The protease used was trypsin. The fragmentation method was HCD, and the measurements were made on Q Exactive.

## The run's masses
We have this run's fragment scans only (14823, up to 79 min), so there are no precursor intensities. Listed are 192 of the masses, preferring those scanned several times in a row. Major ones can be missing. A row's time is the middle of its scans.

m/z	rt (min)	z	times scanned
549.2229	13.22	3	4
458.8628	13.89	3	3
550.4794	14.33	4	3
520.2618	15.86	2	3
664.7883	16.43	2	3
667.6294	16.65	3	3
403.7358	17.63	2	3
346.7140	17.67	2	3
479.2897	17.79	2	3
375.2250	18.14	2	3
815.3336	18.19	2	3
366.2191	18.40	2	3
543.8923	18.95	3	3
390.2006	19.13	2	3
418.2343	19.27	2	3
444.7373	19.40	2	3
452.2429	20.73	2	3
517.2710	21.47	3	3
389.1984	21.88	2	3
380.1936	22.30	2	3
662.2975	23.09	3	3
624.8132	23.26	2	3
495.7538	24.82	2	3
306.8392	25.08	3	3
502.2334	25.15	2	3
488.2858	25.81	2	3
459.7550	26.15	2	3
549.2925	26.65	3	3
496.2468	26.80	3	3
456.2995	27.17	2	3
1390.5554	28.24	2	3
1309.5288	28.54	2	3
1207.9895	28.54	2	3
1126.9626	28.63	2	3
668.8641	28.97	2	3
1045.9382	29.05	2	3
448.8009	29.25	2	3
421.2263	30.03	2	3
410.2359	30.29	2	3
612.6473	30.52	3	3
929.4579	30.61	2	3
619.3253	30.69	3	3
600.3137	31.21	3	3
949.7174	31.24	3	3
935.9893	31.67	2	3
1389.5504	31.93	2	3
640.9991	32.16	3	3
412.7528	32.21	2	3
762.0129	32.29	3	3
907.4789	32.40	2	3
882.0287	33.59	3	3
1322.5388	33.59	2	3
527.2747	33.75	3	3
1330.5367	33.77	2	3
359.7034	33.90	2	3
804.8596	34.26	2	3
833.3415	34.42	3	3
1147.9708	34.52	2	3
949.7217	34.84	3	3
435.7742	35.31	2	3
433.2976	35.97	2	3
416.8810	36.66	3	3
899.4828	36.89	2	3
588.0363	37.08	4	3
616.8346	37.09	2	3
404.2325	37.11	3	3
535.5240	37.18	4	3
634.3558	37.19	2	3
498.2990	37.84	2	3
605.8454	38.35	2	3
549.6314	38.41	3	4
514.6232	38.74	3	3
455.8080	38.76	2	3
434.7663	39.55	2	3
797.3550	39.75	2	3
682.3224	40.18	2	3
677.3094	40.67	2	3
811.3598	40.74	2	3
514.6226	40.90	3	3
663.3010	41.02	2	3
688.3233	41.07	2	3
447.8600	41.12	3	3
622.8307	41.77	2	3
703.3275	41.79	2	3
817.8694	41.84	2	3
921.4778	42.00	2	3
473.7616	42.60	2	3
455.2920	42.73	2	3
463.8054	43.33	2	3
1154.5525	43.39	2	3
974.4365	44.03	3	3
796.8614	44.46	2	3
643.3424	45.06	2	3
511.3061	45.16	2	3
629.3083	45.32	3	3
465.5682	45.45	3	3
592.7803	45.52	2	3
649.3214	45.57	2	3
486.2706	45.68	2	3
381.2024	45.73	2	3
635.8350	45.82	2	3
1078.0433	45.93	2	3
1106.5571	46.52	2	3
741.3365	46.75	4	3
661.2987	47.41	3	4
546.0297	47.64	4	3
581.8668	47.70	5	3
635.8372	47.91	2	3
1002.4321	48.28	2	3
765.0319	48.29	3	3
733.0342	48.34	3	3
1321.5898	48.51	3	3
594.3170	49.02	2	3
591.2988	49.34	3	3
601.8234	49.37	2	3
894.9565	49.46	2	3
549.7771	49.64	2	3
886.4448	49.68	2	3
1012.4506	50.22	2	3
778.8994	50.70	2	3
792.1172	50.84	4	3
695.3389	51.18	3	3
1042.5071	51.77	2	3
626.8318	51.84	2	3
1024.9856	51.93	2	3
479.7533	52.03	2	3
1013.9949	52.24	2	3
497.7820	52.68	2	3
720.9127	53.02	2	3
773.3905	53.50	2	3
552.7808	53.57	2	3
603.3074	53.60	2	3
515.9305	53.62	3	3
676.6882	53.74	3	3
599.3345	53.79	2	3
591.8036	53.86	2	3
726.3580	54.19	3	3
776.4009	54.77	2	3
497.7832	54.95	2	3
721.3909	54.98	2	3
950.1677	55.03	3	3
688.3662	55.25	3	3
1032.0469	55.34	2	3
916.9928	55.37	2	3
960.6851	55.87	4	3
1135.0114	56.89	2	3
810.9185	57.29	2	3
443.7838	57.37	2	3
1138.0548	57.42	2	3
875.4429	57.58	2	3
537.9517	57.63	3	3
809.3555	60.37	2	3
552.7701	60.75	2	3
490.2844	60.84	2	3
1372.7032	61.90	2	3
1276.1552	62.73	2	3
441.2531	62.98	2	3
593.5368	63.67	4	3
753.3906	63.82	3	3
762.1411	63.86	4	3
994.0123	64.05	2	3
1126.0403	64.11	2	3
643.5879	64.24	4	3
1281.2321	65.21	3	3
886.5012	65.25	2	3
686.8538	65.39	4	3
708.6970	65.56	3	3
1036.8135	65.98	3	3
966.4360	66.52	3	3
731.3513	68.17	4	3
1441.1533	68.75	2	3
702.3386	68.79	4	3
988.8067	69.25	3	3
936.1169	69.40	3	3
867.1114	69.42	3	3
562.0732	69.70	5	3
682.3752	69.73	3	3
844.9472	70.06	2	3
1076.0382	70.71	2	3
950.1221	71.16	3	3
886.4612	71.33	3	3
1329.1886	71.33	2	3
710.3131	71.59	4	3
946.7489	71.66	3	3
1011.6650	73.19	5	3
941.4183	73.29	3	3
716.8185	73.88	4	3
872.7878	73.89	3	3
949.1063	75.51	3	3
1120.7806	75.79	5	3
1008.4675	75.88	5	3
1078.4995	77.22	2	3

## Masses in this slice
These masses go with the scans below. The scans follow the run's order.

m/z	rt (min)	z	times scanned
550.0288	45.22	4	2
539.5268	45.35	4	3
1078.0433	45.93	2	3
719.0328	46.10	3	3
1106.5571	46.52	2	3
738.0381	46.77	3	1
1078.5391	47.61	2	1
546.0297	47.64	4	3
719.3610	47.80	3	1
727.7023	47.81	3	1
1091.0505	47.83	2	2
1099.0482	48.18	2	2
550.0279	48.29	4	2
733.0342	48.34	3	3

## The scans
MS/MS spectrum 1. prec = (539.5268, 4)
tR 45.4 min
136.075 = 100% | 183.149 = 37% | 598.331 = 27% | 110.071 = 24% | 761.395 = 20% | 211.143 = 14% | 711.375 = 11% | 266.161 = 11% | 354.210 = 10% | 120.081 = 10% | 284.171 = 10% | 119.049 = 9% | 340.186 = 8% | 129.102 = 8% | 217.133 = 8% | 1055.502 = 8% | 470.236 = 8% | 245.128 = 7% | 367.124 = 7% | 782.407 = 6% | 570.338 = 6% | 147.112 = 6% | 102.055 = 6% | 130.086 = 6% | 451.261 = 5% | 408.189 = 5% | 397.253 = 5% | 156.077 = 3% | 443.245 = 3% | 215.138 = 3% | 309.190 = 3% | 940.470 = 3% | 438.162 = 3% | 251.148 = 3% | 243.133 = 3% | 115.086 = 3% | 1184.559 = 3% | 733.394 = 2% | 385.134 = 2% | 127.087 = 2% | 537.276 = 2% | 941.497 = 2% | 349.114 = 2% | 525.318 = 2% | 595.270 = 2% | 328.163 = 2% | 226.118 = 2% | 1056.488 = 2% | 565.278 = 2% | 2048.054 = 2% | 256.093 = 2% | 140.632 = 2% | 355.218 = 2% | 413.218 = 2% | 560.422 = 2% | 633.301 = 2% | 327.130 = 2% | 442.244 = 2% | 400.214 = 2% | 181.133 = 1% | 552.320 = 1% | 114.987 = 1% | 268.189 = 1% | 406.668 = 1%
First choice: KGPAPFYPLEDGTAGEQLHK 0.99
Fragment assignments:
136.075 = 100% "Y immonium" | 183.149 = 37% "int. PL-CO" | 598.331 = 27% "b_6" | 110.071 = 24% "H immonium" | 761.395 = 20% "b_7" | 211.143 = 14% "int. PL" | 711.375 = 11% "y_6" | 266.161 = 11% "y_2-H2O" | 354.210 = 10% "b_4" | 120.081 = 10% "F immonium" | 284.171 = 10% "y_2" | 119.049 = 9% "unknown" | 340.186 = 8% "int. PLE" | 129.102 = 8% "y_1-H2O" | 217.133 = 8% "b_5-H2O^2+" | 1055.502 = 8% "y_10" | 470.236 = 8% "unknown" | 245.128 = 7% "int. PF" | 367.124 = 7% "unknown" | 782.407 = 6% "y_7" | 570.338 = 6% "a_6" | 147.112 = 6% "y_1" | 102.055 = 6% "E immonium" | 130.086 = 6% "y_1-NH3" | 451.261 = 5% "b_5" | 408.189 = 5% "int. PFY" | 397.253 = 5% "y_3" | 156.077 = 3% "unknown" | 443.245 = 3% "unknown" | 215.138 = 3% "int. LE-CO" | 309.190 = 3% "unknown" | 940.470 = 3% "y_9" | 438.162 = 3% "unknown" | 251.148 = 3% "int. LH" | 243.133 = 3% "int. LE" | 115.086 = 3% "unknown" | 1184.559 = 3% "y_11" | 733.394 = 2% "a_7" | 385.134 = 2% "unknown" | 127.087 = 2% "unknown" | 537.276 = 2% "unknown" | 941.497 = 2% "unknown" | 349.114 = 2% "unknown" | 525.318 = 2% "y_4" | 595.270 = 2% "unknown" | 328.163 = 2% "unknown" | 226.118 = 2% "int. GPA" | 1056.488 = 2% "unknown" | 565.278 = 2% "unknown" | 2048.054 = 2% "unknown" | 256.093 = 2% "unknown" | 140.632 = 2% "unknown" | 355.218 = 2% "unknown" | 413.218 = 2% "int. PAPF" | 560.422 = 2% "unknown" | 633.301 = 2% "unknown" | 327.130 = 2% "unknown" | 442.244 = 2% "unknown" | 400.214 = 2% "unknown" | 181.133 = 1% "unknown" | 552.320 = 1% "unknown" | 114.987 = 1% "unknown" | 268.189 = 1% "unknown" | 406.668 = 1% "unknown"

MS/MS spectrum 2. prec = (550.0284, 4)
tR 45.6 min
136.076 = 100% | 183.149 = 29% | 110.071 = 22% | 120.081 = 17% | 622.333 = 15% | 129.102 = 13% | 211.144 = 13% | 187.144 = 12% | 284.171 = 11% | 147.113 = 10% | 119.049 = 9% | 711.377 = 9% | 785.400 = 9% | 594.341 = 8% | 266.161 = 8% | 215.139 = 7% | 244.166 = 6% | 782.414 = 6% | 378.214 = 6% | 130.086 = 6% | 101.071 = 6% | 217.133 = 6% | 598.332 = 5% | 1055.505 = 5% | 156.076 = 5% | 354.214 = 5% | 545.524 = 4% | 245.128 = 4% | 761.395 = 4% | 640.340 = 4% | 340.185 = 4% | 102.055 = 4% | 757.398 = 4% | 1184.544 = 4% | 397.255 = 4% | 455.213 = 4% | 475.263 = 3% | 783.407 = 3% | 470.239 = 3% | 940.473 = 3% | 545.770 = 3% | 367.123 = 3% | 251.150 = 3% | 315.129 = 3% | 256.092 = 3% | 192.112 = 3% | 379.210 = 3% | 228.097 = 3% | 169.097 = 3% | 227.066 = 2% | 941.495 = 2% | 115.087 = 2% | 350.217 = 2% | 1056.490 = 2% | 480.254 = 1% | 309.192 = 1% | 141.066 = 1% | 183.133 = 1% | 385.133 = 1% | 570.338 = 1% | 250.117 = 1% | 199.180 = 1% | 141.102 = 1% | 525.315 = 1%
First choice: unassigned

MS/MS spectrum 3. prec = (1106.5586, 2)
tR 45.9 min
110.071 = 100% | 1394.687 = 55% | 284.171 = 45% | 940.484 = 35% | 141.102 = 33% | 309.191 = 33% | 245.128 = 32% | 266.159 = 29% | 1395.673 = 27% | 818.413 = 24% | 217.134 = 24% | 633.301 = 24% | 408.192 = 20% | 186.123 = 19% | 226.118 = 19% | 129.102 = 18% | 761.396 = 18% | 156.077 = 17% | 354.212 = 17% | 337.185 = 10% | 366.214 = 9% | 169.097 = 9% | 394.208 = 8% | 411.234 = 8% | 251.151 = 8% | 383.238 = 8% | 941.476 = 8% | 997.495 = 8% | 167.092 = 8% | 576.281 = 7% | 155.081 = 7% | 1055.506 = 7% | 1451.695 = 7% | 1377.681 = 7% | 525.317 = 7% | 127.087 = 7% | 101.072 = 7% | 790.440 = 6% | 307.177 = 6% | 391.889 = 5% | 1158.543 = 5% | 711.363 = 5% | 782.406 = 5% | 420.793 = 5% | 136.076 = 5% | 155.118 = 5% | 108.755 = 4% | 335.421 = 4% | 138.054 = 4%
First choice: K[+57.0215]GPAPFYPLEDGTAGEQLHK 0.20 / [+57.0215]-KGPAPFYPLEDGTAGEQLHK 0.15
Fragment assignments (top candidate):
110.071 = 100% "H immonium" | 1394.687 = 55% "y_13" | 284.171 = 45% "y_2" | 940.484 = 35% "y_9" | 141.102 = 33% "int. PA-CO" | 309.191 = 33% "unknown" | 245.128 = 32% "int. PF" | 266.159 = 29% "y_2-H2O" | 1395.673 = 27% "unknown" | 818.413 = 24% "b_7" | 217.134 = 24% "int. PF-CO" | 633.301 = 24% "unknown" | 408.192 = 20% "int. PFY" | 186.123 = 19% "unknown" | 226.118 = 19% "b_2-NH3" | 129.102 = 18% "y_1-H2O" | 761.396 = 18% "unknown" | 156.077 = 17% "unknown" | 354.212 = 17% "unknown" | 337.185 = 10% "unknown" | 366.214 = 9% "unknown" | 169.097 = 9% "int. PA" | 394.208 = 8% "b_4-NH3" | 411.234 = 8% "b_4" | 251.151 = 8% "int. LH" | 383.238 = 8% "a_4" | 941.476 = 8% "unknown" | 997.495 = 8% "unknown" | 167.092 = 8% "unknown" | 576.281 = 7% "int. PAPFY" | 155.081 = 7% "int. GP" | 1055.506 = 7% "y_10" | 1451.695 = 7% "unknown" | 1377.681 = 7% "y_13-NH3" | 525.317 = 7% "y_4" | 127.087 = 7% "int. GP-CO" | 101.072 = 7% "Q immonium" | 790.440 = 6% "unknown" | 307.177 = 6% "unknown" | 391.889 = 5% "unknown" | 1158.543 = 5% "unknown" | 711.363 = 5% "unknown" | 782.406 = 5% "y_7" | 420.793 = 5% "unknown" | 136.076 = 5% "Y immonium" | 155.118 = 5% "unknown" | 108.755 = 4% "unknown" | 335.421 = 4% "unknown" | 138.054 = 4% "unknown"

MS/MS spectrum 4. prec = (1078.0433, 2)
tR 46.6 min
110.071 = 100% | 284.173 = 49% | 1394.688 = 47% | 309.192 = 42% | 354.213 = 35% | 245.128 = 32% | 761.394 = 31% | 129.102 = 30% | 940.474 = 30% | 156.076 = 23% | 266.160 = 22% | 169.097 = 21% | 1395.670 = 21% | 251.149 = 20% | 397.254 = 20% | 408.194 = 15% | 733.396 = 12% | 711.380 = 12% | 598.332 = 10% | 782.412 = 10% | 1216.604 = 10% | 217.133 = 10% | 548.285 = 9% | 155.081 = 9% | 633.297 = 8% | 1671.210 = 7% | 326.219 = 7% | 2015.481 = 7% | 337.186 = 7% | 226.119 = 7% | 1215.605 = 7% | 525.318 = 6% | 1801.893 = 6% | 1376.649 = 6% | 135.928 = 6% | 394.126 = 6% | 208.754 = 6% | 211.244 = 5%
The same neutral mass as scan 1, at another charge. The peaks in common include scan 1's b_6, b_7, y_2, y_3, y_4, y_6, y_7 and y_9.
First choice: KGPAPFYPLEDGTAGEQLHK 0.90
Fragment assignments:
110.071 = 100% "H immonium" | 284.173 = 49% "y_2" | 1394.688 = 47% "y_13" | 309.192 = 42% "unknown" | 354.213 = 35% "b_4" | 245.128 = 32% "int. PF" | 761.394 = 31% "b_7" | 129.102 = 30% "y_1-H2O" | 940.474 = 30% "y_9" | 156.076 = 23% "unknown" | 266.160 = 22% "y_2-H2O" | 169.097 = 21% "b_2-NH3" | 1395.670 = 21% "unknown" | 251.149 = 20% "int. LH" | 397.254 = 20% "y_3" | 408.194 = 15% "int. PFY" | 733.396 = 12% "a_7" | 711.380 = 12% "y_6" | 598.332 = 10% "b_6" | 782.412 = 10% "y_7" | 1216.604 = 10% "b_11 13C" | 217.133 = 10% "int. PF-CO" | 548.285 = 9% "unknown" | 155.081 = 9% "int. GP" | 633.297 = 8% "unknown" | 1671.210 = 7% "unknown" | 326.219 = 7% "a_4" | 2015.481 = 7% "unknown" | 337.186 = 7% "b_4-NH3" | 226.119 = 7% "int. GPA" | 1215.605 = 7% "b_11" | 525.318 = 6% "y_4" | 1801.893 = 6% "y_16" | 1376.649 = 6% "unknown" | 135.928 = 6% "unknown" | 394.126 = 6% "unknown" | 208.754 = 6% "unknown" | 211.244 = 5% "unknown"

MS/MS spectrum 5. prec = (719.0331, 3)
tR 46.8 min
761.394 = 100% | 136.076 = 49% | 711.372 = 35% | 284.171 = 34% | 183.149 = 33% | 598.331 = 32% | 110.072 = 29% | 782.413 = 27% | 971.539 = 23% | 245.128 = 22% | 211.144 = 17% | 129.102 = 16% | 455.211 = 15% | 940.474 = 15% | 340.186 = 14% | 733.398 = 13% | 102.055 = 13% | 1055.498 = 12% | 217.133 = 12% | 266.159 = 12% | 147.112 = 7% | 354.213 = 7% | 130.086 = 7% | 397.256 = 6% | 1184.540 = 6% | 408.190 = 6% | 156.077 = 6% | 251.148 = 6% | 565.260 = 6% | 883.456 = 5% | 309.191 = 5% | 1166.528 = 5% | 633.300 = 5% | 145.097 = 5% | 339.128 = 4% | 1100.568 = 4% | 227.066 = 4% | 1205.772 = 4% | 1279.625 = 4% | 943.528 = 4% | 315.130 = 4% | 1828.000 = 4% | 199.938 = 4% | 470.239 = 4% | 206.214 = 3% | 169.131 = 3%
The same neutral mass as scan 1, in a different charge state. The peaks in common include that scan's y_1, y_2, y_3, y_6, y_7, y_9, y_10 and y_11.
First choice: KGPAPFYPLEDGTAGEQLHK 0.99
Fragment assignments:
761.394 = 100% "b_7" | 136.076 = 49% "Y immonium" | 711.372 = 35% "y_6" | 284.171 = 34% "y_2" | 183.149 = 33% "int. PL-CO" | 598.331 = 32% "b_6" | 110.072 = 29% "H immonium" | 782.413 = 27% "y_7" | 971.539 = 23% "b_9" | 245.128 = 22% "int. PF" | 211.144 = 17% "int. PL" | 129.102 = 16% "y_1-H2O" | 455.211 = 15% "int. PLED" | 940.474 = 15% "y_9" | 340.186 = 14% "int. PLE" | 733.398 = 13% "a_7" | 102.055 = 13% "E immonium" | 1055.498 = 12% "y_10" | 217.133 = 12% "b_5-H2O^2+" | 266.159 = 12% "y_2-H2O" | 147.112 = 7% "y_1" | 354.213 = 7% "b_4" | 130.086 = 7% "y_1-NH3" | 397.256 = 6% "y_3" | 1184.540 = 6% "y_11" | 408.190 = 6% "int. PFY" | 156.077 = 6% "unknown" | 251.148 = 6% "int. LH" | 565.260 = 6% "unknown" | 883.456 = 5% "y_8" | 309.191 = 5% "unknown" | 1166.528 = 5% "y_11-H2O" | 633.300 = 5% "unknown" | 145.097 = 5% "unknown" | 339.128 = 4% "unknown" | 1100.568 = 4% "b_10" | 227.066 = 4% "unknown" | 1205.772 = 4% "unknown" | 1279.625 = 4% "y_12-H2O" | 943.528 = 4% "a_9" | 315.130 = 4% "int. GEQ" | 1828.000 = 4% "unknown" | 199.938 = 4% "unknown" | 470.239 = 4% "unknown" | 206.214 = 3% "unknown" | 169.131 = 3% "unknown"

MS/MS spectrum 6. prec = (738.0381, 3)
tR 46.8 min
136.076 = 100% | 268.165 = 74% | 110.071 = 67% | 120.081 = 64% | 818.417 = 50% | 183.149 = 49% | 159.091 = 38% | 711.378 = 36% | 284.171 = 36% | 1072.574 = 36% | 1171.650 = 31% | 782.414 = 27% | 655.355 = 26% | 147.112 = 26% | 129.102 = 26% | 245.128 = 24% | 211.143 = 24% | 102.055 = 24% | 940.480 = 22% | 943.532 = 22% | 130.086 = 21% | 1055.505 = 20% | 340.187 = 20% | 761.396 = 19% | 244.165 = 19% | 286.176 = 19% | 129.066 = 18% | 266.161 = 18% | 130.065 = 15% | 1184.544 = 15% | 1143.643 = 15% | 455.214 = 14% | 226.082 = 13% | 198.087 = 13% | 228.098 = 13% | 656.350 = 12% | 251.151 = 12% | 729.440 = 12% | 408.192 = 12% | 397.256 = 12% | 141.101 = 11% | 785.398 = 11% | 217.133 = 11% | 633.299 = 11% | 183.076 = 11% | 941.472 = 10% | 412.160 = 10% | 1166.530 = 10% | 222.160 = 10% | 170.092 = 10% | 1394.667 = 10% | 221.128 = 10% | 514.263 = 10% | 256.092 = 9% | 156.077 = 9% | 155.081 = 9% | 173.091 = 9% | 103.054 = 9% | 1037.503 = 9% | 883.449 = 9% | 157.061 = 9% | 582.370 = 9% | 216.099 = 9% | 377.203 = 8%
First choice: K[+57.0215]GPAPFYPLEDGTAGEQLHK 0.25 / [+57.0215]-KGPAPFYPLEDGTAGEQLHK 0.20
Fragment assignments (top candidate):
136.076 = 100% "Y immonium" | 268.165 = 74% "unknown" | 110.071 = 67% "H immonium" | 120.081 = 64% "F immonium" | 818.417 = 50% "b_7" | 183.149 = 49% "int. PL-CO" | 159.091 = 38% "unknown" | 711.378 = 36% "y_6" | 284.171 = 36% "y_2" | 1072.574 = 36% "unknown" | 1171.650 = 31% "unknown" | 782.414 = 27% "y_7" | 655.355 = 26% "b_6" | 147.112 = 26% "y_1" | 129.102 = 26% "y_1-H2O" | 245.128 = 24% "int. PF" | 211.143 = 24% "int. PL" | 102.055 = 24% "E immonium" | 940.480 = 22% "y_9" | 943.532 = 22% "unknown" | 130.086 = 21% "y_1-NH3" | 1055.505 = 20% "y_10" | 340.187 = 20% "int. PLE" | 761.396 = 19% "unknown" | 244.165 = 19% "unknown" | 286.176 = 19% "unknown" | 129.066 = 18% "int. AG" | 266.161 = 18% "y_2-H2O" | 130.065 = 15% "unknown" | 1184.544 = 15% "y_11" | 1143.643 = 15% "unknown" | 455.214 = 14% "int. PLED" | 226.082 = 13% "unknown" | 198.087 = 13% "unknown" | 228.098 = 13% "unknown" | 656.350 = 12% "unknown" | 251.151 = 12% "int. LH" | 729.440 = 12% "unknown" | 408.192 = 12% "int. PFY" | 397.256 = 12% "y_3" | 141.101 = 11% "unknown" | 785.398 = 11% "unknown" | 217.133 = 11% "int. PF-CO" | 633.299 = 11% "unknown" | 183.076 = 11% "unknown" | 941.472 = 10% "unknown" | 412.160 = 10% "unknown" | 1166.530 = 10% "y_11-H2O" | 222.160 = 10% "unknown" | 170.092 = 10% "unknown" | 1394.667 = 10% "y_13" | 221.128 = 10% "unknown" | 514.263 = 10% "unknown" | 256.092 = 9% "unknown" | 156.077 = 9% "unknown" | 155.081 = 9% "int. GP" | 173.091 = 9% "int. TA" | 103.054 = 9% "unknown" | 1037.503 = 9% "y_10-H2O" | 883.449 = 9% "y_8" | 157.061 = 9% "unknown" | 582.370 = 9% "unknown" | 216.099 = 9% "unknown" | 377.203 = 8% "unknown"

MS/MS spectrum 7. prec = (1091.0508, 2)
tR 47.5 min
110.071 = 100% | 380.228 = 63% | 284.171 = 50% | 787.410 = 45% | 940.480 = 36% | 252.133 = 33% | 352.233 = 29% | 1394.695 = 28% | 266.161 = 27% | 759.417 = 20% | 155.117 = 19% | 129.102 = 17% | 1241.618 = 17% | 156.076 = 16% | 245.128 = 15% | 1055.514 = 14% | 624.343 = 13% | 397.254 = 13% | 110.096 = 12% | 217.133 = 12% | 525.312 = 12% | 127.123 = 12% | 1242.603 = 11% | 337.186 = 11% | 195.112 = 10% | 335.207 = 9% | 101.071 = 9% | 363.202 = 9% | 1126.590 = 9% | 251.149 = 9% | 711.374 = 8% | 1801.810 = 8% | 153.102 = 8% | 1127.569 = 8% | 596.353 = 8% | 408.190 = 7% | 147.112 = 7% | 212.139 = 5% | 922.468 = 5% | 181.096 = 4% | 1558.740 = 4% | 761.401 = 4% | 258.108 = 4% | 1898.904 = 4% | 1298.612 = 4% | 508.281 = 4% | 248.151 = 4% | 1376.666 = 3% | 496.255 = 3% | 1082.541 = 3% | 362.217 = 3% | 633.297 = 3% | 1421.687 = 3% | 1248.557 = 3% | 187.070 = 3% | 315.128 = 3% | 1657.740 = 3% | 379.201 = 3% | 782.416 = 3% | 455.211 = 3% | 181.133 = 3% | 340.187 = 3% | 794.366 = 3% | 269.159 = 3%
Compared with scan 1, the neutral mass is about 26.01 Da heavier. The peaks in common include that scan's y_1, y_2, y_3, y_4, y_6, y_7, y_9 and y_10. Shifted by that mass: scan 1's b_4 to 380.23, b_6 to 624.34, b_7 to 787.41.
First choice: [+26.0157]-KGPAPFYPLEDGTAGEQLHK 0.85
Fragment assignments:
110.071 = 100% "H immonium" | 380.228 = 63% "b_4" | 284.171 = 50% "y_2" | 787.410 = 45% "b_7" | 940.480 = 36% "y_9" | 252.133 = 33% "unknown" | 352.233 = 29% "a_4" | 1394.695 = 28% "y_13" | 266.161 = 27% "y_2-H2O" | 759.417 = 20% "a_7" | 155.117 = 19% "b_1" | 129.102 = 17% "y_1-H2O" | 1241.618 = 17% "b_11" | 156.076 = 16% "unknown" | 245.128 = 15% "int. PF" | 1055.514 = 14% "y_10" | 624.343 = 13% "b_6" | 397.254 = 13% "y_3" | 110.096 = 12% "unknown" | 217.133 = 12% "int. PF-CO" | 525.312 = 12% "y_4" | 127.123 = 12% "a_1" | 1242.603 = 11% "unknown" | 337.186 = 11% "unknown" | 195.112 = 10% "b_2-NH3" | 335.207 = 9% "unknown" | 101.071 = 9% "Q immonium" | 363.202 = 9% "b_4-NH3" | 1126.590 = 9% "b_10" | 251.149 = 9% "int. LH" | 711.374 = 8% "y_6" | 1801.810 = 8% "unknown" | 153.102 = 8% "unknown" | 1127.569 = 8% "unknown" | 596.353 = 8% "a_6" | 408.190 = 7% "int. PFY" | 147.112 = 7% "y_1" | 212.139 = 5% "b_2" | 922.468 = 5% "y_9-H2O" | 181.096 = 4% "unknown" | 1558.740 = 4% "unknown" | 761.401 = 4% "unknown" | 258.108 = 4% "int. EQ" | 1898.904 = 4% "unknown" | 1298.612 = 4% "unknown" | 508.281 = 4% "y_4-NH3" | 248.151 = 4% "unknown" | 1376.666 = 3% "y_13-H2O" | 496.255 = 3% "unknown" | 1082.541 = 3% "parent-NH3^2+" | 362.217 = 3% "b_4-H2O" | 633.297 = 3% "unknown" | 1421.687 = 3% "unknown" | 1248.557 = 3% "unknown" | 187.070 = 3% "int. GE" | 315.128 = 3% "int. GEQ" | 1657.740 = 3% "unknown" | 379.201 = 3% "unknown" | 782.416 = 3% "y_7" | 455.211 = 3% "int. PLED" | 181.133 = 3% "unknown" | 340.187 = 3% "int. PLE" | 794.366 = 3% "unknown" | 269.159 = 3% "unknown"

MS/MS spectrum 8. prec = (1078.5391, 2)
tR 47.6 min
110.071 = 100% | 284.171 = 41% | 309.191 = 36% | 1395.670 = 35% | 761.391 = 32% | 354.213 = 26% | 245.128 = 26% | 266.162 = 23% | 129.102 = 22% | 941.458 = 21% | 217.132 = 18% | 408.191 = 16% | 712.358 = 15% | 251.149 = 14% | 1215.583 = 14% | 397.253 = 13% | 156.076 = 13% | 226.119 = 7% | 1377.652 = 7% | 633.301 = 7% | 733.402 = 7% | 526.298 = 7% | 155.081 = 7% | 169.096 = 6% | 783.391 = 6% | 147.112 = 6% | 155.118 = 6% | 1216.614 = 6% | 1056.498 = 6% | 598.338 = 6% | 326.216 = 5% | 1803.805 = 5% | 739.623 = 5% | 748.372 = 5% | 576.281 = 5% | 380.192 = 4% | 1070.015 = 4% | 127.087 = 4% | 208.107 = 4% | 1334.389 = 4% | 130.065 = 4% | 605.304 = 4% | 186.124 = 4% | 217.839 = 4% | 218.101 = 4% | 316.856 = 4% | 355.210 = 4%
Relative to scan 1, this peptide measures about 0.99 Da heavier. The peaks in common include that scan's b_4, b_6, b_7, y_1, y_2 and y_3. Shifted by that mass: scan 1's y_4 to 526.30, y_6 to 712.36, y_7 to 783.39, y_9 to 941.46, y_10 to 1056.50.
First choice: KGPAPFYPLEDGTAGEQ[+0.9840]LHK 0.99
Fragment assignments:
110.071 = 100% "H immonium" | 284.171 = 41% "y_2" | 309.191 = 36% "unknown" | 1395.670 = 35% "y_13" | 761.391 = 32% "b_7" | 354.213 = 26% "b_4" | 245.128 = 26% "int. PF" | 266.162 = 23% "y_2-H2O" | 129.102 = 22% "y_1-H2O" | 941.458 = 21% "y_9" | 217.132 = 18% "int. PF-CO" | 408.191 = 16% "int. PFY" | 712.358 = 15% "y_6" | 251.149 = 14% "int. LH" | 1215.583 = 14% "b_11" | 397.253 = 13% "y_3" | 156.076 = 13% "unknown" | 226.119 = 7% "int. GPA" | 1377.652 = 7% "y_13-H2O" | 633.301 = 7% "unknown" | 733.402 = 7% "a_7" | 526.298 = 7% "y_4" | 155.081 = 7% "int. GP" | 169.096 = 6% "b_2-NH3" | 783.391 = 6% "y_7" | 147.112 = 6% "y_1" | 155.118 = 6% "unknown" | 1216.614 = 6% "unknown" | 1056.498 = 6% "y_10" | 598.338 = 6% "b_6" | 326.216 = 5% "a_4" | 1803.805 = 5% "unknown" | 739.623 = 5% "unknown" | 748.372 = 5% "unknown" | 576.281 = 5% "int. PAPFY" | 380.192 = 4% "int. Q[+0.9840]LH" | 1070.015 = 4% "parent-NH3^2+" | 127.087 = 4% "int. GP-CO" | 208.107 = 4% "unknown" | 1334.389 = 4% "unknown" | 130.065 = 4% "unknown" | 605.304 = 4% "unknown" | 186.124 = 4% "b_2" | 217.839 = 4% "unknown" | 218.101 = 4% "unknown" | 316.856 = 4% "unknown" | 355.210 = 4% "unknown"

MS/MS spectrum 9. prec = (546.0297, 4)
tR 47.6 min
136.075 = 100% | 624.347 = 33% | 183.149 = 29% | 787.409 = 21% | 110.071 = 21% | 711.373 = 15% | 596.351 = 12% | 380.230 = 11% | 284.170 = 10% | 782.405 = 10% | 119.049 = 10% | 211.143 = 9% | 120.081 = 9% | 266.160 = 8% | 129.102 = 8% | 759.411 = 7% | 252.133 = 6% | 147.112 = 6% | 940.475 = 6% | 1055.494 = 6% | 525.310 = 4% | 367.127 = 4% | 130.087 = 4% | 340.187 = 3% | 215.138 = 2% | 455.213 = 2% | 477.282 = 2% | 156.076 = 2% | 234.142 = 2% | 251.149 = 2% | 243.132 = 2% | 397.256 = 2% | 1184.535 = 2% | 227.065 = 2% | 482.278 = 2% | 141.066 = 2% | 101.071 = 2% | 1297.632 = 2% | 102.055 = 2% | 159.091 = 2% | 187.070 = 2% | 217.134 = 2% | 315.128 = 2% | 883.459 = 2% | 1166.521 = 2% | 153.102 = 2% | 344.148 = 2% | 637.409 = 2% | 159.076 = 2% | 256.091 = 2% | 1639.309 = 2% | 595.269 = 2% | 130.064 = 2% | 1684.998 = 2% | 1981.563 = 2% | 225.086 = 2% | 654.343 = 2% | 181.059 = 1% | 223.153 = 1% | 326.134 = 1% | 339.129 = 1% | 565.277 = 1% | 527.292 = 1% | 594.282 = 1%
Same neutral mass as scan 7, at another charge and at about the same time. Shared peaks include that scan's y_1, y_2, y_3, y_4, y_6, y_7, y_9 and y_10.
First choice: [+26.0157]-KGPAPFYPLEDGTAGEQLHK 0.75
Fragment assignments:
136.075 = 100% "Y immonium" | 624.347 = 33% "b_6" | 183.149 = 29% "int. PL-CO" | 787.409 = 21% "b_7" | 110.071 = 21% "H immonium" | 711.373 = 15% "y_6" | 596.351 = 12% "a_6" | 380.230 = 11% "b_4" | 284.170 = 10% "y_2" | 782.405 = 10% "y_7" | 119.049 = 10% "unknown" | 211.143 = 9% "int. PL" | 120.081 = 9% "F immonium" | 266.160 = 8% "y_2-H2O" | 129.102 = 8% "y_1-H2O" | 759.411 = 7% "a_7" | 252.133 = 6% "unknown" | 147.112 = 6% "y_1" | 940.475 = 6% "y_9" | 1055.494 = 6% "y_10" | 525.310 = 4% "y_4" | 367.127 = 4% "unknown" | 130.087 = 4% "y_1-NH3" | 340.187 = 3% "int. PLE" | 215.138 = 2% "int. LE-CO" | 455.213 = 2% "int. PLED" | 477.282 = 2% "b_5" | 156.076 = 2% "unknown" | 234.142 = 2% "unknown" | 251.149 = 2% "int. LH" | 243.132 = 2% "int. LE" | 397.256 = 2% "y_3" | 1184.535 = 2% "y_11" | 227.065 = 2% "unknown" | 482.278 = 2% "unknown" | 141.066 = 2% "int. GT-H2O" | 101.071 = 2% "Q immonium" | 1297.632 = 2% "y_12" | 102.055 = 2% "E immonium" | 159.091 = 2% "unknown" | 187.070 = 2% "int. GE" | 217.134 = 2% "unknown" | 315.128 = 2% "int. GEQ" | 883.459 = 2% "y_8" | 1166.521 = 2% "y_11-H2O" | 153.102 = 2% "unknown" | 344.148 = 2% "unknown" | 637.409 = 2% "unknown" | 159.076 = 2% "int. GT" | 256.091 = 2% "unknown" | 1639.309 = 2% "unknown" | 595.269 = 2% "unknown" | 130.064 = 2% "unknown" | 1684.998 = 2% "unknown" | 1981.563 = 2% "unknown" | 225.086 = 2% "unknown" | 654.343 = 2% "y_5" | 181.059 = 1% "unknown" | 223.153 = 1% "int. LH-CO" | 326.134 = 1% "unknown" | 339.129 = 1% "unknown" | 565.277 = 1% "unknown" | 527.292 = 1% "unknown" | 594.282 = 1% "unknown"

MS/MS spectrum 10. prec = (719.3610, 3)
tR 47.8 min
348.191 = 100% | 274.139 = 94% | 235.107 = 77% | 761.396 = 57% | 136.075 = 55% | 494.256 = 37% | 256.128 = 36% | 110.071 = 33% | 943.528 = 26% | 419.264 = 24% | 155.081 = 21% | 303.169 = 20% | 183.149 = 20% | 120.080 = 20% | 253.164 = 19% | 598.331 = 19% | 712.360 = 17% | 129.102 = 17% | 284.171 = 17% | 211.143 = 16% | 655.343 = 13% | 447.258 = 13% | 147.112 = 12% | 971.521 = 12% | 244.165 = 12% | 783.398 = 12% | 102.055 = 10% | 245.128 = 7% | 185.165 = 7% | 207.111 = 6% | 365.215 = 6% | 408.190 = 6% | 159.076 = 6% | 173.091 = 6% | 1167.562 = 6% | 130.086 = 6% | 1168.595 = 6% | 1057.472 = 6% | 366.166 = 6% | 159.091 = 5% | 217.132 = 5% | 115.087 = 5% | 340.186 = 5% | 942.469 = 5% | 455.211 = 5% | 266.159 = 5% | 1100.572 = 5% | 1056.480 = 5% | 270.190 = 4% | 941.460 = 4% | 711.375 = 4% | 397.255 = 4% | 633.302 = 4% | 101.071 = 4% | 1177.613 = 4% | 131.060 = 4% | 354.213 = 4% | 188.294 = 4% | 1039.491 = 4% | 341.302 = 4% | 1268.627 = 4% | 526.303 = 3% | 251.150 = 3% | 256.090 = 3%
The same neutral mass as scan 8, in a different charge state and at about the same time. Shared peaks include scan 8's b_6, b_7, y_1, y_2, y_3, y_6, y_7 and y_9.
First choice: KGPAPFYPLEDGTAGEQ[+0.9840]LHK 0.98
Fragment assignments:
348.191 = 100% "unknown" | 274.139 = 94% "unknown" | 235.107 = 77% "unknown" | 761.396 = 57% "b_7" | 136.075 = 55% "Y immonium" | 494.256 = 37% "unknown" | 256.128 = 36% "unknown" | 110.071 = 33% "H immonium" | 943.528 = 26% "unknown" | 419.264 = 24% "unknown" | 155.081 = 21% "unknown" | 303.169 = 20% "unknown" | 183.149 = 20% "unknown" | 120.080 = 20% "F immonium" | 253.164 = 19% "unknown" | 598.331 = 19% "b_6" | 712.360 = 17% "y_6" | 129.102 = 17% "y_1-H2O" | 284.171 = 17% "y_2" | 211.143 = 16% "unknown" | 655.343 = 13% "y_5" | 447.258 = 13% "unknown" | 147.112 = 12% "y_1" | 971.521 = 12% "b_9" | 244.165 = 12% "unknown" | 783.398 = 12% "y_7" | 102.055 = 10% "E immonium" | 245.128 = 7% "unknown" | 185.165 = 7% "unknown" | 207.111 = 6% "unknown" | 365.215 = 6% "unknown" | 408.190 = 6% "int. PFY" | 159.076 = 6% "unknown" | 173.091 = 6% "unknown" | 1167.562 = 6% "unknown" | 130.086 = 6% "y_1-NH3" | 1168.595 = 6% "unknown" | 1057.472 = 6% "unknown" | 366.166 = 6% "unknown" | 159.091 = 5% "unknown" | 217.132 = 5% "b_5-H2O^2+" | 115.087 = 5% "unknown" | 340.186 = 5% "int. PLE" | 942.469 = 5% "y_9 13C" | 455.211 = 5% "int. PLED" | 266.159 = 5% "y_2-H2O" | 1100.572 = 5% "b_10" | 1056.480 = 5% "unknown" | 270.190 = 4% "unknown" | 941.460 = 4% "y_9" | 711.375 = 4% "unknown" | 397.255 = 4% "y_3" | 633.302 = 4% "unknown" | 101.071 = 4% "unknown" | 1177.613 = 4% "unknown" | 131.060 = 4% "unknown" | 354.213 = 4% "b_4" | 188.294 = 4% "unknown" | 1039.491 = 4% "unknown" | 341.302 = 4% "unknown" | 1268.627 = 4% "unknown" | 526.303 = 3% "unknown" | 251.150 = 3% "unknown" | 256.090 = 3% "unknown"

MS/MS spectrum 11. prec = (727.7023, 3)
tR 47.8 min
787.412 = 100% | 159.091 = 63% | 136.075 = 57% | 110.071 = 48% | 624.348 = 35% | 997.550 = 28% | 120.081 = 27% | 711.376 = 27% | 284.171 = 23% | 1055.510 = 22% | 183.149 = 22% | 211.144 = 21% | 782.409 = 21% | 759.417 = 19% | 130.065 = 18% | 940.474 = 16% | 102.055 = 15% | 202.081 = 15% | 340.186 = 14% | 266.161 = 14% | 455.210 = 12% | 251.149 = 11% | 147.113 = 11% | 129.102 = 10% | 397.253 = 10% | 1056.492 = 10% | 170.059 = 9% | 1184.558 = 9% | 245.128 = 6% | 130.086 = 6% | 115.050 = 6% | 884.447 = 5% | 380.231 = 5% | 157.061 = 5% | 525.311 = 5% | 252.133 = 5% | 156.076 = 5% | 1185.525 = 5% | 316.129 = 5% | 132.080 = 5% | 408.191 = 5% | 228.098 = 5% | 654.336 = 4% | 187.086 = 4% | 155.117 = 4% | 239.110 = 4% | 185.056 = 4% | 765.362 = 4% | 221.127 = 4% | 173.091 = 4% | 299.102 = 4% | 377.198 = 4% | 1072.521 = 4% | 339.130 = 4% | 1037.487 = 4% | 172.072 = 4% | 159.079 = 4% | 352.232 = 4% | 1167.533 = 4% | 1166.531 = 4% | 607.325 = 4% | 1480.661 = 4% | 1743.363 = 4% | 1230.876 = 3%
Same neutral mass as scan 7, in a different charge state and at about the same time. Shared peaks include scan 7's y_1, y_2, y_3, y_4, y_6, y_7, y_9 and y_10.
First choice: [+26.0157]-KGPAPFYPLEDGTAGEQLHK 0.80
Fragment assignments:
787.412 = 100% "b_7" | 159.091 = 63% "unknown" | 136.075 = 57% "Y immonium" | 110.071 = 48% "H immonium" | 624.348 = 35% "b_6" | 997.550 = 28% "b_9" | 120.081 = 27% "F immonium" | 711.376 = 27% "y_6" | 284.171 = 23% "y_2" | 1055.510 = 22% "y_10" | 183.149 = 22% "int. PL-CO" | 211.144 = 21% "int. PL" | 782.409 = 21% "y_7" | 759.417 = 19% "a_7" | 130.065 = 18% "unknown" | 940.474 = 16% "y_9" | 102.055 = 15% "E immonium" | 202.081 = 15% "unknown" | 340.186 = 14% "int. PLE" | 266.161 = 14% "y_2-H2O" | 455.210 = 12% "int. PLED" | 251.149 = 11% "int. LH" | 147.113 = 11% "y_1" | 129.102 = 10% "y_1-H2O" | 397.253 = 10% "y_3" | 1056.492 = 10% "unknown" | 170.059 = 9% "unknown" | 1184.558 = 9% "y_11" | 245.128 = 6% "int. PF" | 130.086 = 6% "y_1-NH3" | 115.050 = 6% "unknown" | 884.447 = 5% "unknown" | 380.231 = 5% "b_4" | 157.061 = 5% "unknown" | 525.311 = 5% "y_4" | 252.133 = 5% "unknown" | 156.076 = 5% "unknown" | 1185.525 = 5% "unknown" | 316.129 = 5% "unknown" | 132.080 = 5% "unknown" | 408.191 = 5% "int. PFY" | 228.098 = 5% "unknown" | 654.336 = 4% "unknown" | 187.086 = 4% "unknown" | 155.117 = 4% "b_1" | 239.110 = 4% "unknown" | 185.056 = 4% "unknown" | 765.362 = 4% "unknown" | 221.127 = 4% "unknown" | 173.091 = 4% "int. TA" | 299.102 = 4% "unknown" | 377.198 = 4% "unknown" | 1072.521 = 4% "unknown" | 339.130 = 4% "unknown" | 1037.487 = 4% "y_10-H2O" | 172.072 = 4% "unknown" | 159.079 = 4% "unknown" | 352.232 = 4% "a_4" | 1167.533 = 4% "y_11-NH3" | 1166.531 = 4% "y_11-H2O" | 607.325 = 4% "b_6-NH3" | 1480.661 = 4% "unknown" | 1743.363 = 4% "unknown" | 1230.876 = 3% "unknown"

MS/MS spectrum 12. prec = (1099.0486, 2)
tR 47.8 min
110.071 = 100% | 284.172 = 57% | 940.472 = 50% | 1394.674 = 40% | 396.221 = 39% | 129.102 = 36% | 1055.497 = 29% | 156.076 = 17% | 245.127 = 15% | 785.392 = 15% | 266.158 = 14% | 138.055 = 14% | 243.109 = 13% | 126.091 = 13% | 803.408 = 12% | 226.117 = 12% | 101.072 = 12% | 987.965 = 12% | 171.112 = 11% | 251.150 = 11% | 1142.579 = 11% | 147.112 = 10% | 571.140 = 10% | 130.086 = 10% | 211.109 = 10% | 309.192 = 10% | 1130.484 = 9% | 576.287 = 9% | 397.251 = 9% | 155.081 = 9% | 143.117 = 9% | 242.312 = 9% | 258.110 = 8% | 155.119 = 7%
First choice: [+42.0106]-KGPAPFYPLEDGTAGEQLHK 0.30
Fragment assignments:
110.071 = 100% "H immonium" | 284.172 = 57% "y_2" | 940.472 = 50% "y_9" | 1394.674 = 40% "y_13" | 396.221 = 39% "b_4" | 129.102 = 36% "y_1-H2O" | 1055.497 = 29% "y_10" | 156.076 = 17% "unknown" | 245.127 = 15% "int. PF" | 785.392 = 15% "b_7-H2O" | 266.158 = 14% "y_2-H2O" | 138.055 = 14% "unknown" | 243.109 = 13% "unknown" | 126.091 = 13% "unknown" | 803.408 = 12% "b_7" | 226.117 = 12% "int. GPA" | 101.072 = 12% "Q immonium" | 987.965 = 12% "unknown" | 171.112 = 11% "b_1" | 251.150 = 11% "int. LH" | 1142.579 = 11% "b_10" | 147.112 = 10% "y_1" | 571.140 = 10% "unknown" | 130.086 = 10% "y_1-NH3" | 211.109 = 10% "b_2-NH3" | 309.192 = 10% "unknown" | 1130.484 = 9% "unknown" | 576.287 = 9% "unknown" | 397.251 = 9% "y_3" | 155.081 = 9% "int. GP" | 143.117 = 9% "a_1" | 242.312 = 9% "unknown" | 258.110 = 8% "unknown" | 155.119 = 7% "unknown"

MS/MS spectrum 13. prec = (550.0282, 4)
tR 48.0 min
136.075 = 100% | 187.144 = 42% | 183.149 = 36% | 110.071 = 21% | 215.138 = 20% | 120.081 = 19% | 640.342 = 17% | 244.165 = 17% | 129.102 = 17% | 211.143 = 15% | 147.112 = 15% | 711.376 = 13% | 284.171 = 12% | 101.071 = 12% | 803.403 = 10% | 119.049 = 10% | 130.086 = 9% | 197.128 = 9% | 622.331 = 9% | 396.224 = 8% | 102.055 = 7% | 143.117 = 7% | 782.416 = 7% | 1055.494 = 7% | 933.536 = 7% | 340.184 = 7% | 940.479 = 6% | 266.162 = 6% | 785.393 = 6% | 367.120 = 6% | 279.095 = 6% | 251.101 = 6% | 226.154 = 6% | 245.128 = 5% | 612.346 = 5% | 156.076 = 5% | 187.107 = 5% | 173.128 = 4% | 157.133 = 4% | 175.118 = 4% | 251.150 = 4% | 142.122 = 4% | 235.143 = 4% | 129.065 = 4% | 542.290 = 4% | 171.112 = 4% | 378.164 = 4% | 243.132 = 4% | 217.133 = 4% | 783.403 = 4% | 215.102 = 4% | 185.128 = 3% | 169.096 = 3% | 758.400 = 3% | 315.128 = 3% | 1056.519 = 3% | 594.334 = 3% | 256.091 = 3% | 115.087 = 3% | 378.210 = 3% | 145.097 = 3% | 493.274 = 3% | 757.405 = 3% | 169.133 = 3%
Compared with scan 1, this peptide measures about 42.01 Da heavier. Recurring here: that scan's y_1, y_2, y_6, y_7, y_9 and y_10. Moved by the same mass: that scan's b_4 to 396.22, b_5 to 493.27, b_6 to 640.34, b_7 to 803.40.
First choice: [+42.0106]-KGPAPFYPLEDGTAGEQLHK 0.60
Fragment assignments:
136.075 = 100% "Y immonium" | 187.144 = 42% "unknown" | 183.149 = 36% "int. PL-CO" | 110.071 = 21% "H immonium" | 215.138 = 20% "int. LE-CO" | 120.081 = 19% "F immonium" | 640.342 = 17% "b_6" | 244.165 = 17% "unknown" | 129.102 = 17% "y_1-H2O" | 211.143 = 15% "int. PL" | 147.112 = 15% "y_1" | 711.376 = 13% "y_6" | 284.171 = 12% "y_2" | 101.071 = 12% "Q immonium" | 803.403 = 10% "b_7" | 119.049 = 10% "unknown" | 130.086 = 9% "y_1-NH3" | 197.128 = 9% "unknown" | 622.331 = 9% "b_6-H2O" | 396.224 = 8% "b_4" | 102.055 = 7% "E immonium" | 143.117 = 7% "a_1" | 782.416 = 7% "y_7" | 1055.494 = 7% "y_10" | 933.536 = 7% "unknown" | 340.184 = 7% "int. PLE" | 940.479 = 6% "y_9" | 266.162 = 6% "y_2-H2O" | 785.393 = 6% "b_7-H2O" | 367.120 = 6% "unknown" | 279.095 = 6% "unknown" | 251.101 = 6% "unknown" | 226.154 = 6% "unknown" | 245.128 = 5% "int. PF" | 612.346 = 5% "a_6" | 156.076 = 5% "unknown" | 187.107 = 5% "unknown" | 173.128 = 4% "unknown" | 157.133 = 4% "unknown" | 175.118 = 4% "unknown" | 251.150 = 4% "int. LH" | 142.122 = 4% "unknown" | 235.143 = 4% "unknown" | 129.065 = 4% "int. AG" | 542.290 = 4% "unknown" | 171.112 = 4% "b_1" | 378.164 = 4% "unknown" | 243.132 = 4% "int. LE" | 217.133 = 4% "int. PF-CO" | 783.403 = 4% "unknown" | 215.102 = 4% "unknown" | 185.128 = 3% "unknown" | 169.096 = 3% "int. PA" | 758.400 = 3% "unknown" | 315.128 = 3% "int. GEQ" | 1056.519 = 3% "unknown" | 594.334 = 3% "unknown" | 256.091 = 3% "unknown" | 115.087 = 3% "unknown" | 378.210 = 3% "b_4-H2O" | 145.097 = 3% "unknown" | 493.274 = 3% "b_5" | 757.405 = 3% "unknown" | 169.133 = 3% "unknown"

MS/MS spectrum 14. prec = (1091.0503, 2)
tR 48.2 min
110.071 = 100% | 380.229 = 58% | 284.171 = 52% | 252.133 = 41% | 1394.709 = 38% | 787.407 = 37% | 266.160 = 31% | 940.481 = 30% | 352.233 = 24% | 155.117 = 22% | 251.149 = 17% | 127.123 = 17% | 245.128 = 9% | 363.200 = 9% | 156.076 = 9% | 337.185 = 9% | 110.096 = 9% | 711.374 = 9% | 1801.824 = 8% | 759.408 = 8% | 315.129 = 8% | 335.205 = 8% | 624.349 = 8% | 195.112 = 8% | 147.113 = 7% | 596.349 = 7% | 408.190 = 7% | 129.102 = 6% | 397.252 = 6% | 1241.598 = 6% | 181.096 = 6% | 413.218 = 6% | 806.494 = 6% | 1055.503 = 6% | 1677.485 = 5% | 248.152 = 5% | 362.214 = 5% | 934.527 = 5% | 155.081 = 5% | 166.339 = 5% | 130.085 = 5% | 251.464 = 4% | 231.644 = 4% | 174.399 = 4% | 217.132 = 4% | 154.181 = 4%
The same precursor as scan 7. Recurring here: that scan's b_11, y_1, y_2, y_3, y_6, y_9, y_10 and y_13.
First choice: [+26.0157]-KGPAPFYPLEDGTAGEQLHK 0.85
Fragment assignments:
110.071 = 100% "H immonium" | 380.229 = 58% "b_4" | 284.171 = 52% "y_2" | 252.133 = 41% "unknown" | 1394.709 = 38% "y_13" | 787.407 = 37% "b_7" | 266.160 = 31% "y_2-H2O" | 940.481 = 30% "y_9" | 352.233 = 24% "a_4" | 155.117 = 22% "b_1" | 251.149 = 17% "int. LH" | 127.123 = 17% "a_1" | 245.128 = 9% "int. PF" | 363.200 = 9% "b_4-NH3" | 156.076 = 9% "unknown" | 337.185 = 9% "unknown" | 110.096 = 9% "unknown" | 711.374 = 9% "y_6" | 1801.824 = 8% "unknown" | 759.408 = 8% "unknown" | 315.129 = 8% "int. GEQ" | 335.205 = 8% "unknown" | 624.349 = 8% "b_6" | 195.112 = 8% "b_2-NH3" | 147.113 = 7% "y_1" | 596.349 = 7% "a_6" | 408.190 = 7% "int. PFY" | 129.102 = 6% "y_1-H2O" | 397.252 = 6% "y_3" | 1241.598 = 6% "b_11" | 181.096 = 6% "unknown" | 413.218 = 6% "int. PAPF" | 806.494 = 6% "unknown" | 1055.503 = 6% "y_10" | 1677.485 = 5% "unknown" | 248.152 = 5% "unknown" | 362.214 = 5% "b_4-H2O" | 934.527 = 5% "unknown" | 155.081 = 5% "int. GP" | 166.339 = 5% "unknown" | 130.085 = 5% "y_1-NH3" | 251.464 = 4% "unknown" | 231.644 = 4% "unknown" | 174.399 = 4% "unknown" | 217.132 = 4% "int. PF-CO" | 154.181 = 4% "unknown"

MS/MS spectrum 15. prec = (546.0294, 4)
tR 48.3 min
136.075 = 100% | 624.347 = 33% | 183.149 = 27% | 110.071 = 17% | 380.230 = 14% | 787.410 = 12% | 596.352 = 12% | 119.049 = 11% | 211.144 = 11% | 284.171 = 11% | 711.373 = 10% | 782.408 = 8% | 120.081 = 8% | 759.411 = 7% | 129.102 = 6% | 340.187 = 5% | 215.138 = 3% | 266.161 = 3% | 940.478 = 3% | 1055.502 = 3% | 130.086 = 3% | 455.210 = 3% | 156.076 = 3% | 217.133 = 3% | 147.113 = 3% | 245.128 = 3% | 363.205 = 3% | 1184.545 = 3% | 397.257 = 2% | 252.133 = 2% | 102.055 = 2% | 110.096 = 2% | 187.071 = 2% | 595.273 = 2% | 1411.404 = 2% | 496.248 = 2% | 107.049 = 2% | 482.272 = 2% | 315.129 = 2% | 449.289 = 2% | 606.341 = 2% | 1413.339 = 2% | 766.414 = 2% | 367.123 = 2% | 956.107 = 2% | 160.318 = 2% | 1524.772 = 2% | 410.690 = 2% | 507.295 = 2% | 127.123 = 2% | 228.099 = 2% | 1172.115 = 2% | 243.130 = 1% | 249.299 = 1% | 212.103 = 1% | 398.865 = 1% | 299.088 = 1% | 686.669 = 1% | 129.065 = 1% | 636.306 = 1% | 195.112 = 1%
The same neutral mass as scan 7, at another charge. Shared peaks include that scan's b_7, y_1, y_2, y_3, y_6, y_7, y_9 and y_10.
First choice: [+26.0157]-KGPAPFYPLEDGTAGEQLHK 0.85
Fragment assignments:
136.075 = 100% "Y immonium" | 624.347 = 33% "b_6" | 183.149 = 27% "int. PL-CO" | 110.071 = 17% "H immonium" | 380.230 = 14% "b_4" | 787.410 = 12% "b_7" | 596.352 = 12% "a_6" | 119.049 = 11% "unknown" | 211.144 = 11% "int. PL" | 284.171 = 11% "y_2" | 711.373 = 10% "y_6" | 782.408 = 8% "y_7" | 120.081 = 8% "F immonium" | 759.411 = 7% "a_7" | 129.102 = 6% "y_1-H2O" | 340.187 = 5% "int. PLE" | 215.138 = 3% "int. LE-CO" | 266.161 = 3% "y_2-H2O" | 940.478 = 3% "y_9" | 1055.502 = 3% "y_10" | 130.086 = 3% "y_1-NH3" | 455.210 = 3% "int. PLED" | 156.076 = 3% "unknown" | 217.133 = 3% "int. PF-CO" | 147.113 = 3% "y_1" | 245.128 = 3% "int. PF" | 363.205 = 3% "b_4-NH3" | 1184.545 = 3% "y_11" | 397.257 = 2% "y_3" | 252.133 = 2% "unknown" | 102.055 = 2% "E immonium" | 110.096 = 2% "unknown" | 187.071 = 2% "int. GE" | 595.273 = 2% "unknown" | 1411.404 = 2% "unknown" | 496.248 = 2% "unknown" | 107.049 = 2% "unknown" | 482.272 = 2% "unknown" | 315.129 = 2% "int. GEQ" | 449.289 = 2% "unknown" | 606.341 = 2% "b_6-H2O" | 1413.339 = 2% "unknown" | 766.414 = 2% "unknown" | 367.123 = 2% "unknown" | 956.107 = 2% "unknown" | 160.318 = 2% "unknown" | 1524.772 = 2% "unknown" | 410.690 = 2% "unknown" | 507.295 = 2% "unknown" | 127.123 = 2% "a_1" | 228.099 = 2% "unknown" | 1172.115 = 2% "unknown" | 243.130 = 1% "int. LE" | 249.299 = 1% "unknown" | 212.103 = 1% "unknown" | 398.865 = 1% "unknown" | 299.088 = 1% "unknown" | 686.669 = 1% "unknown" | 129.065 = 1% "int. AG" | 636.306 = 1% "unknown" | 195.112 = 1% "b_2-NH3"

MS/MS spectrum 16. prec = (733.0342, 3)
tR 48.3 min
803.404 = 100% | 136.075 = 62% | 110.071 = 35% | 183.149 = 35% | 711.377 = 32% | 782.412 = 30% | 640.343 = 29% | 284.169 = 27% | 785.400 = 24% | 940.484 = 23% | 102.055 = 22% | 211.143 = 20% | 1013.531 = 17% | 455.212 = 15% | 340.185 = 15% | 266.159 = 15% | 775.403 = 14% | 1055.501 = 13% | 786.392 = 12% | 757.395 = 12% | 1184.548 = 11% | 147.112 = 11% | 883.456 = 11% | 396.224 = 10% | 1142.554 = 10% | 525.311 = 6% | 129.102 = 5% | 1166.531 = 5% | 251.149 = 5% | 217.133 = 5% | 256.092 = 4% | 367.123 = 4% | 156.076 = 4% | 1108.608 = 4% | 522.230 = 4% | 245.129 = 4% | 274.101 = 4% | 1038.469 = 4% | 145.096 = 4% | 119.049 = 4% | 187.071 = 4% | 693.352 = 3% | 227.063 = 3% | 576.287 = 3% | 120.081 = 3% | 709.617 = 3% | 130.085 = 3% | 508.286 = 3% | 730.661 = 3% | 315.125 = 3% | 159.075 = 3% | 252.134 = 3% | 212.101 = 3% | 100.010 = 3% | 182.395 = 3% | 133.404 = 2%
Against scan 1, the neutral mass is about 42.00 Da heavier. Shared peaks include scan 1's y_1, y_2, y_4, y_6, y_7, y_9, y_10 and y_11. Moved by the same mass: that scan's b_6 to 640.34, b_7 to 803.40.
First choice: [+42.0106]-KGPAPFYPLEDGTAGEQLHK 0.75
Fragment assignments:
803.404 = 100% "b_7" | 136.075 = 62% "Y immonium" | 110.071 = 35% "H immonium" | 183.149 = 35% "int. PL-CO" | 711.377 = 32% "y_6" | 782.412 = 30% "y_7" | 640.343 = 29% "b_6" | 284.169 = 27% "y_2" | 785.400 = 24% "b_7-H2O" | 940.484 = 23% "y_9" | 102.055 = 22% "E immonium" | 211.143 = 20% "int. PL" | 1013.531 = 17% "b_9" | 455.212 = 15% "int. PLED" | 340.185 = 15% "int. PLE" | 266.159 = 15% "y_2-H2O" | 775.403 = 14% "unknown" | 1055.501 = 13% "y_10" | 786.392 = 12% "unknown" | 757.395 = 12% "unknown" | 1184.548 = 11% "y_11" | 147.112 = 11% "y_1" | 883.456 = 11% "y_8" | 396.224 = 10% "b_4" | 1142.554 = 10% "unknown" | 525.311 = 6% "y_4" | 129.102 = 5% "y_1-H2O" | 1166.531 = 5% "y_11-H2O" | 251.149 = 5% "int. LH" | 217.133 = 5% "int. PF-CO" | 256.092 = 4% "int. DGT-H2O" | 367.123 = 4% "unknown" | 156.076 = 4% "unknown" | 1108.608 = 4% "unknown" | 522.230 = 4% "unknown" | 245.129 = 4% "int. PF" | 274.101 = 4% "int. DGT" | 1038.469 = 4% "y_10-NH3" | 145.096 = 4% "unknown" | 119.049 = 4% "unknown" | 187.071 = 4% "int. GE" | 693.352 = 3% "y_6-H2O" | 227.063 = 3% "unknown" | 576.287 = 3% "unknown" | 120.081 = 3% "F immonium" | 709.617 = 3% "unknown" | 130.085 = 3% "y_1-NH3" | 508.286 = 3% "y_4-NH3" | 730.661 = 3% "unknown" | 315.125 = 3% "unknown" | 159.075 = 3% "int. GT" | 252.134 = 3% "unknown" | 212.101 = 3% "unknown" | 100.010 = 3% "unknown" | 182.395 = 3% "unknown" | 133.404 = 2% "unknown"

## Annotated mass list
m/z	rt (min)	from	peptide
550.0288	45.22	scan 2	not assigned
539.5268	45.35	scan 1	KGPAPFYPLEDGTAGEQLHK
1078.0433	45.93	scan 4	KGPAPFYPLEDGTAGEQLHK
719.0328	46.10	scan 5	KGPAPFYPLEDGTAGEQLHK
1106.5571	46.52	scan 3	K[+57.0215]GPAPFYPLEDGTAGEQLHK (only a guess)
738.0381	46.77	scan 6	K[+57.0215]GPAPFYPLEDGTAGEQLHK (only a guess)
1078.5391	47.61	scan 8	KGPAPFYPLEDGTAGEQ[+0.9840]LHK
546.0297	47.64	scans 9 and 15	[+26.0157]-KGPAPFYPLEDGTAGEQLHK
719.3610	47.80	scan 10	KGPAPFYPLEDGTAGEQ[+0.9840]LHK
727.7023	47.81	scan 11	[+26.0157]-KGPAPFYPLEDGTAGEQLHK (uncertain)
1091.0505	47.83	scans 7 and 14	[+26.0157]-KGPAPFYPLEDGTAGEQLHK
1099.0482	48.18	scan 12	[+42.0106]-KGPAPFYPLEDGTAGEQLHK (only a guess)
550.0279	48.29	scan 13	[+42.0106]-KGPAPFYPLEDGTAGEQLHK (uncertain)
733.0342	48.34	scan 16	[+42.0106]-KGPAPFYPLEDGTAGEQLHK (uncertain)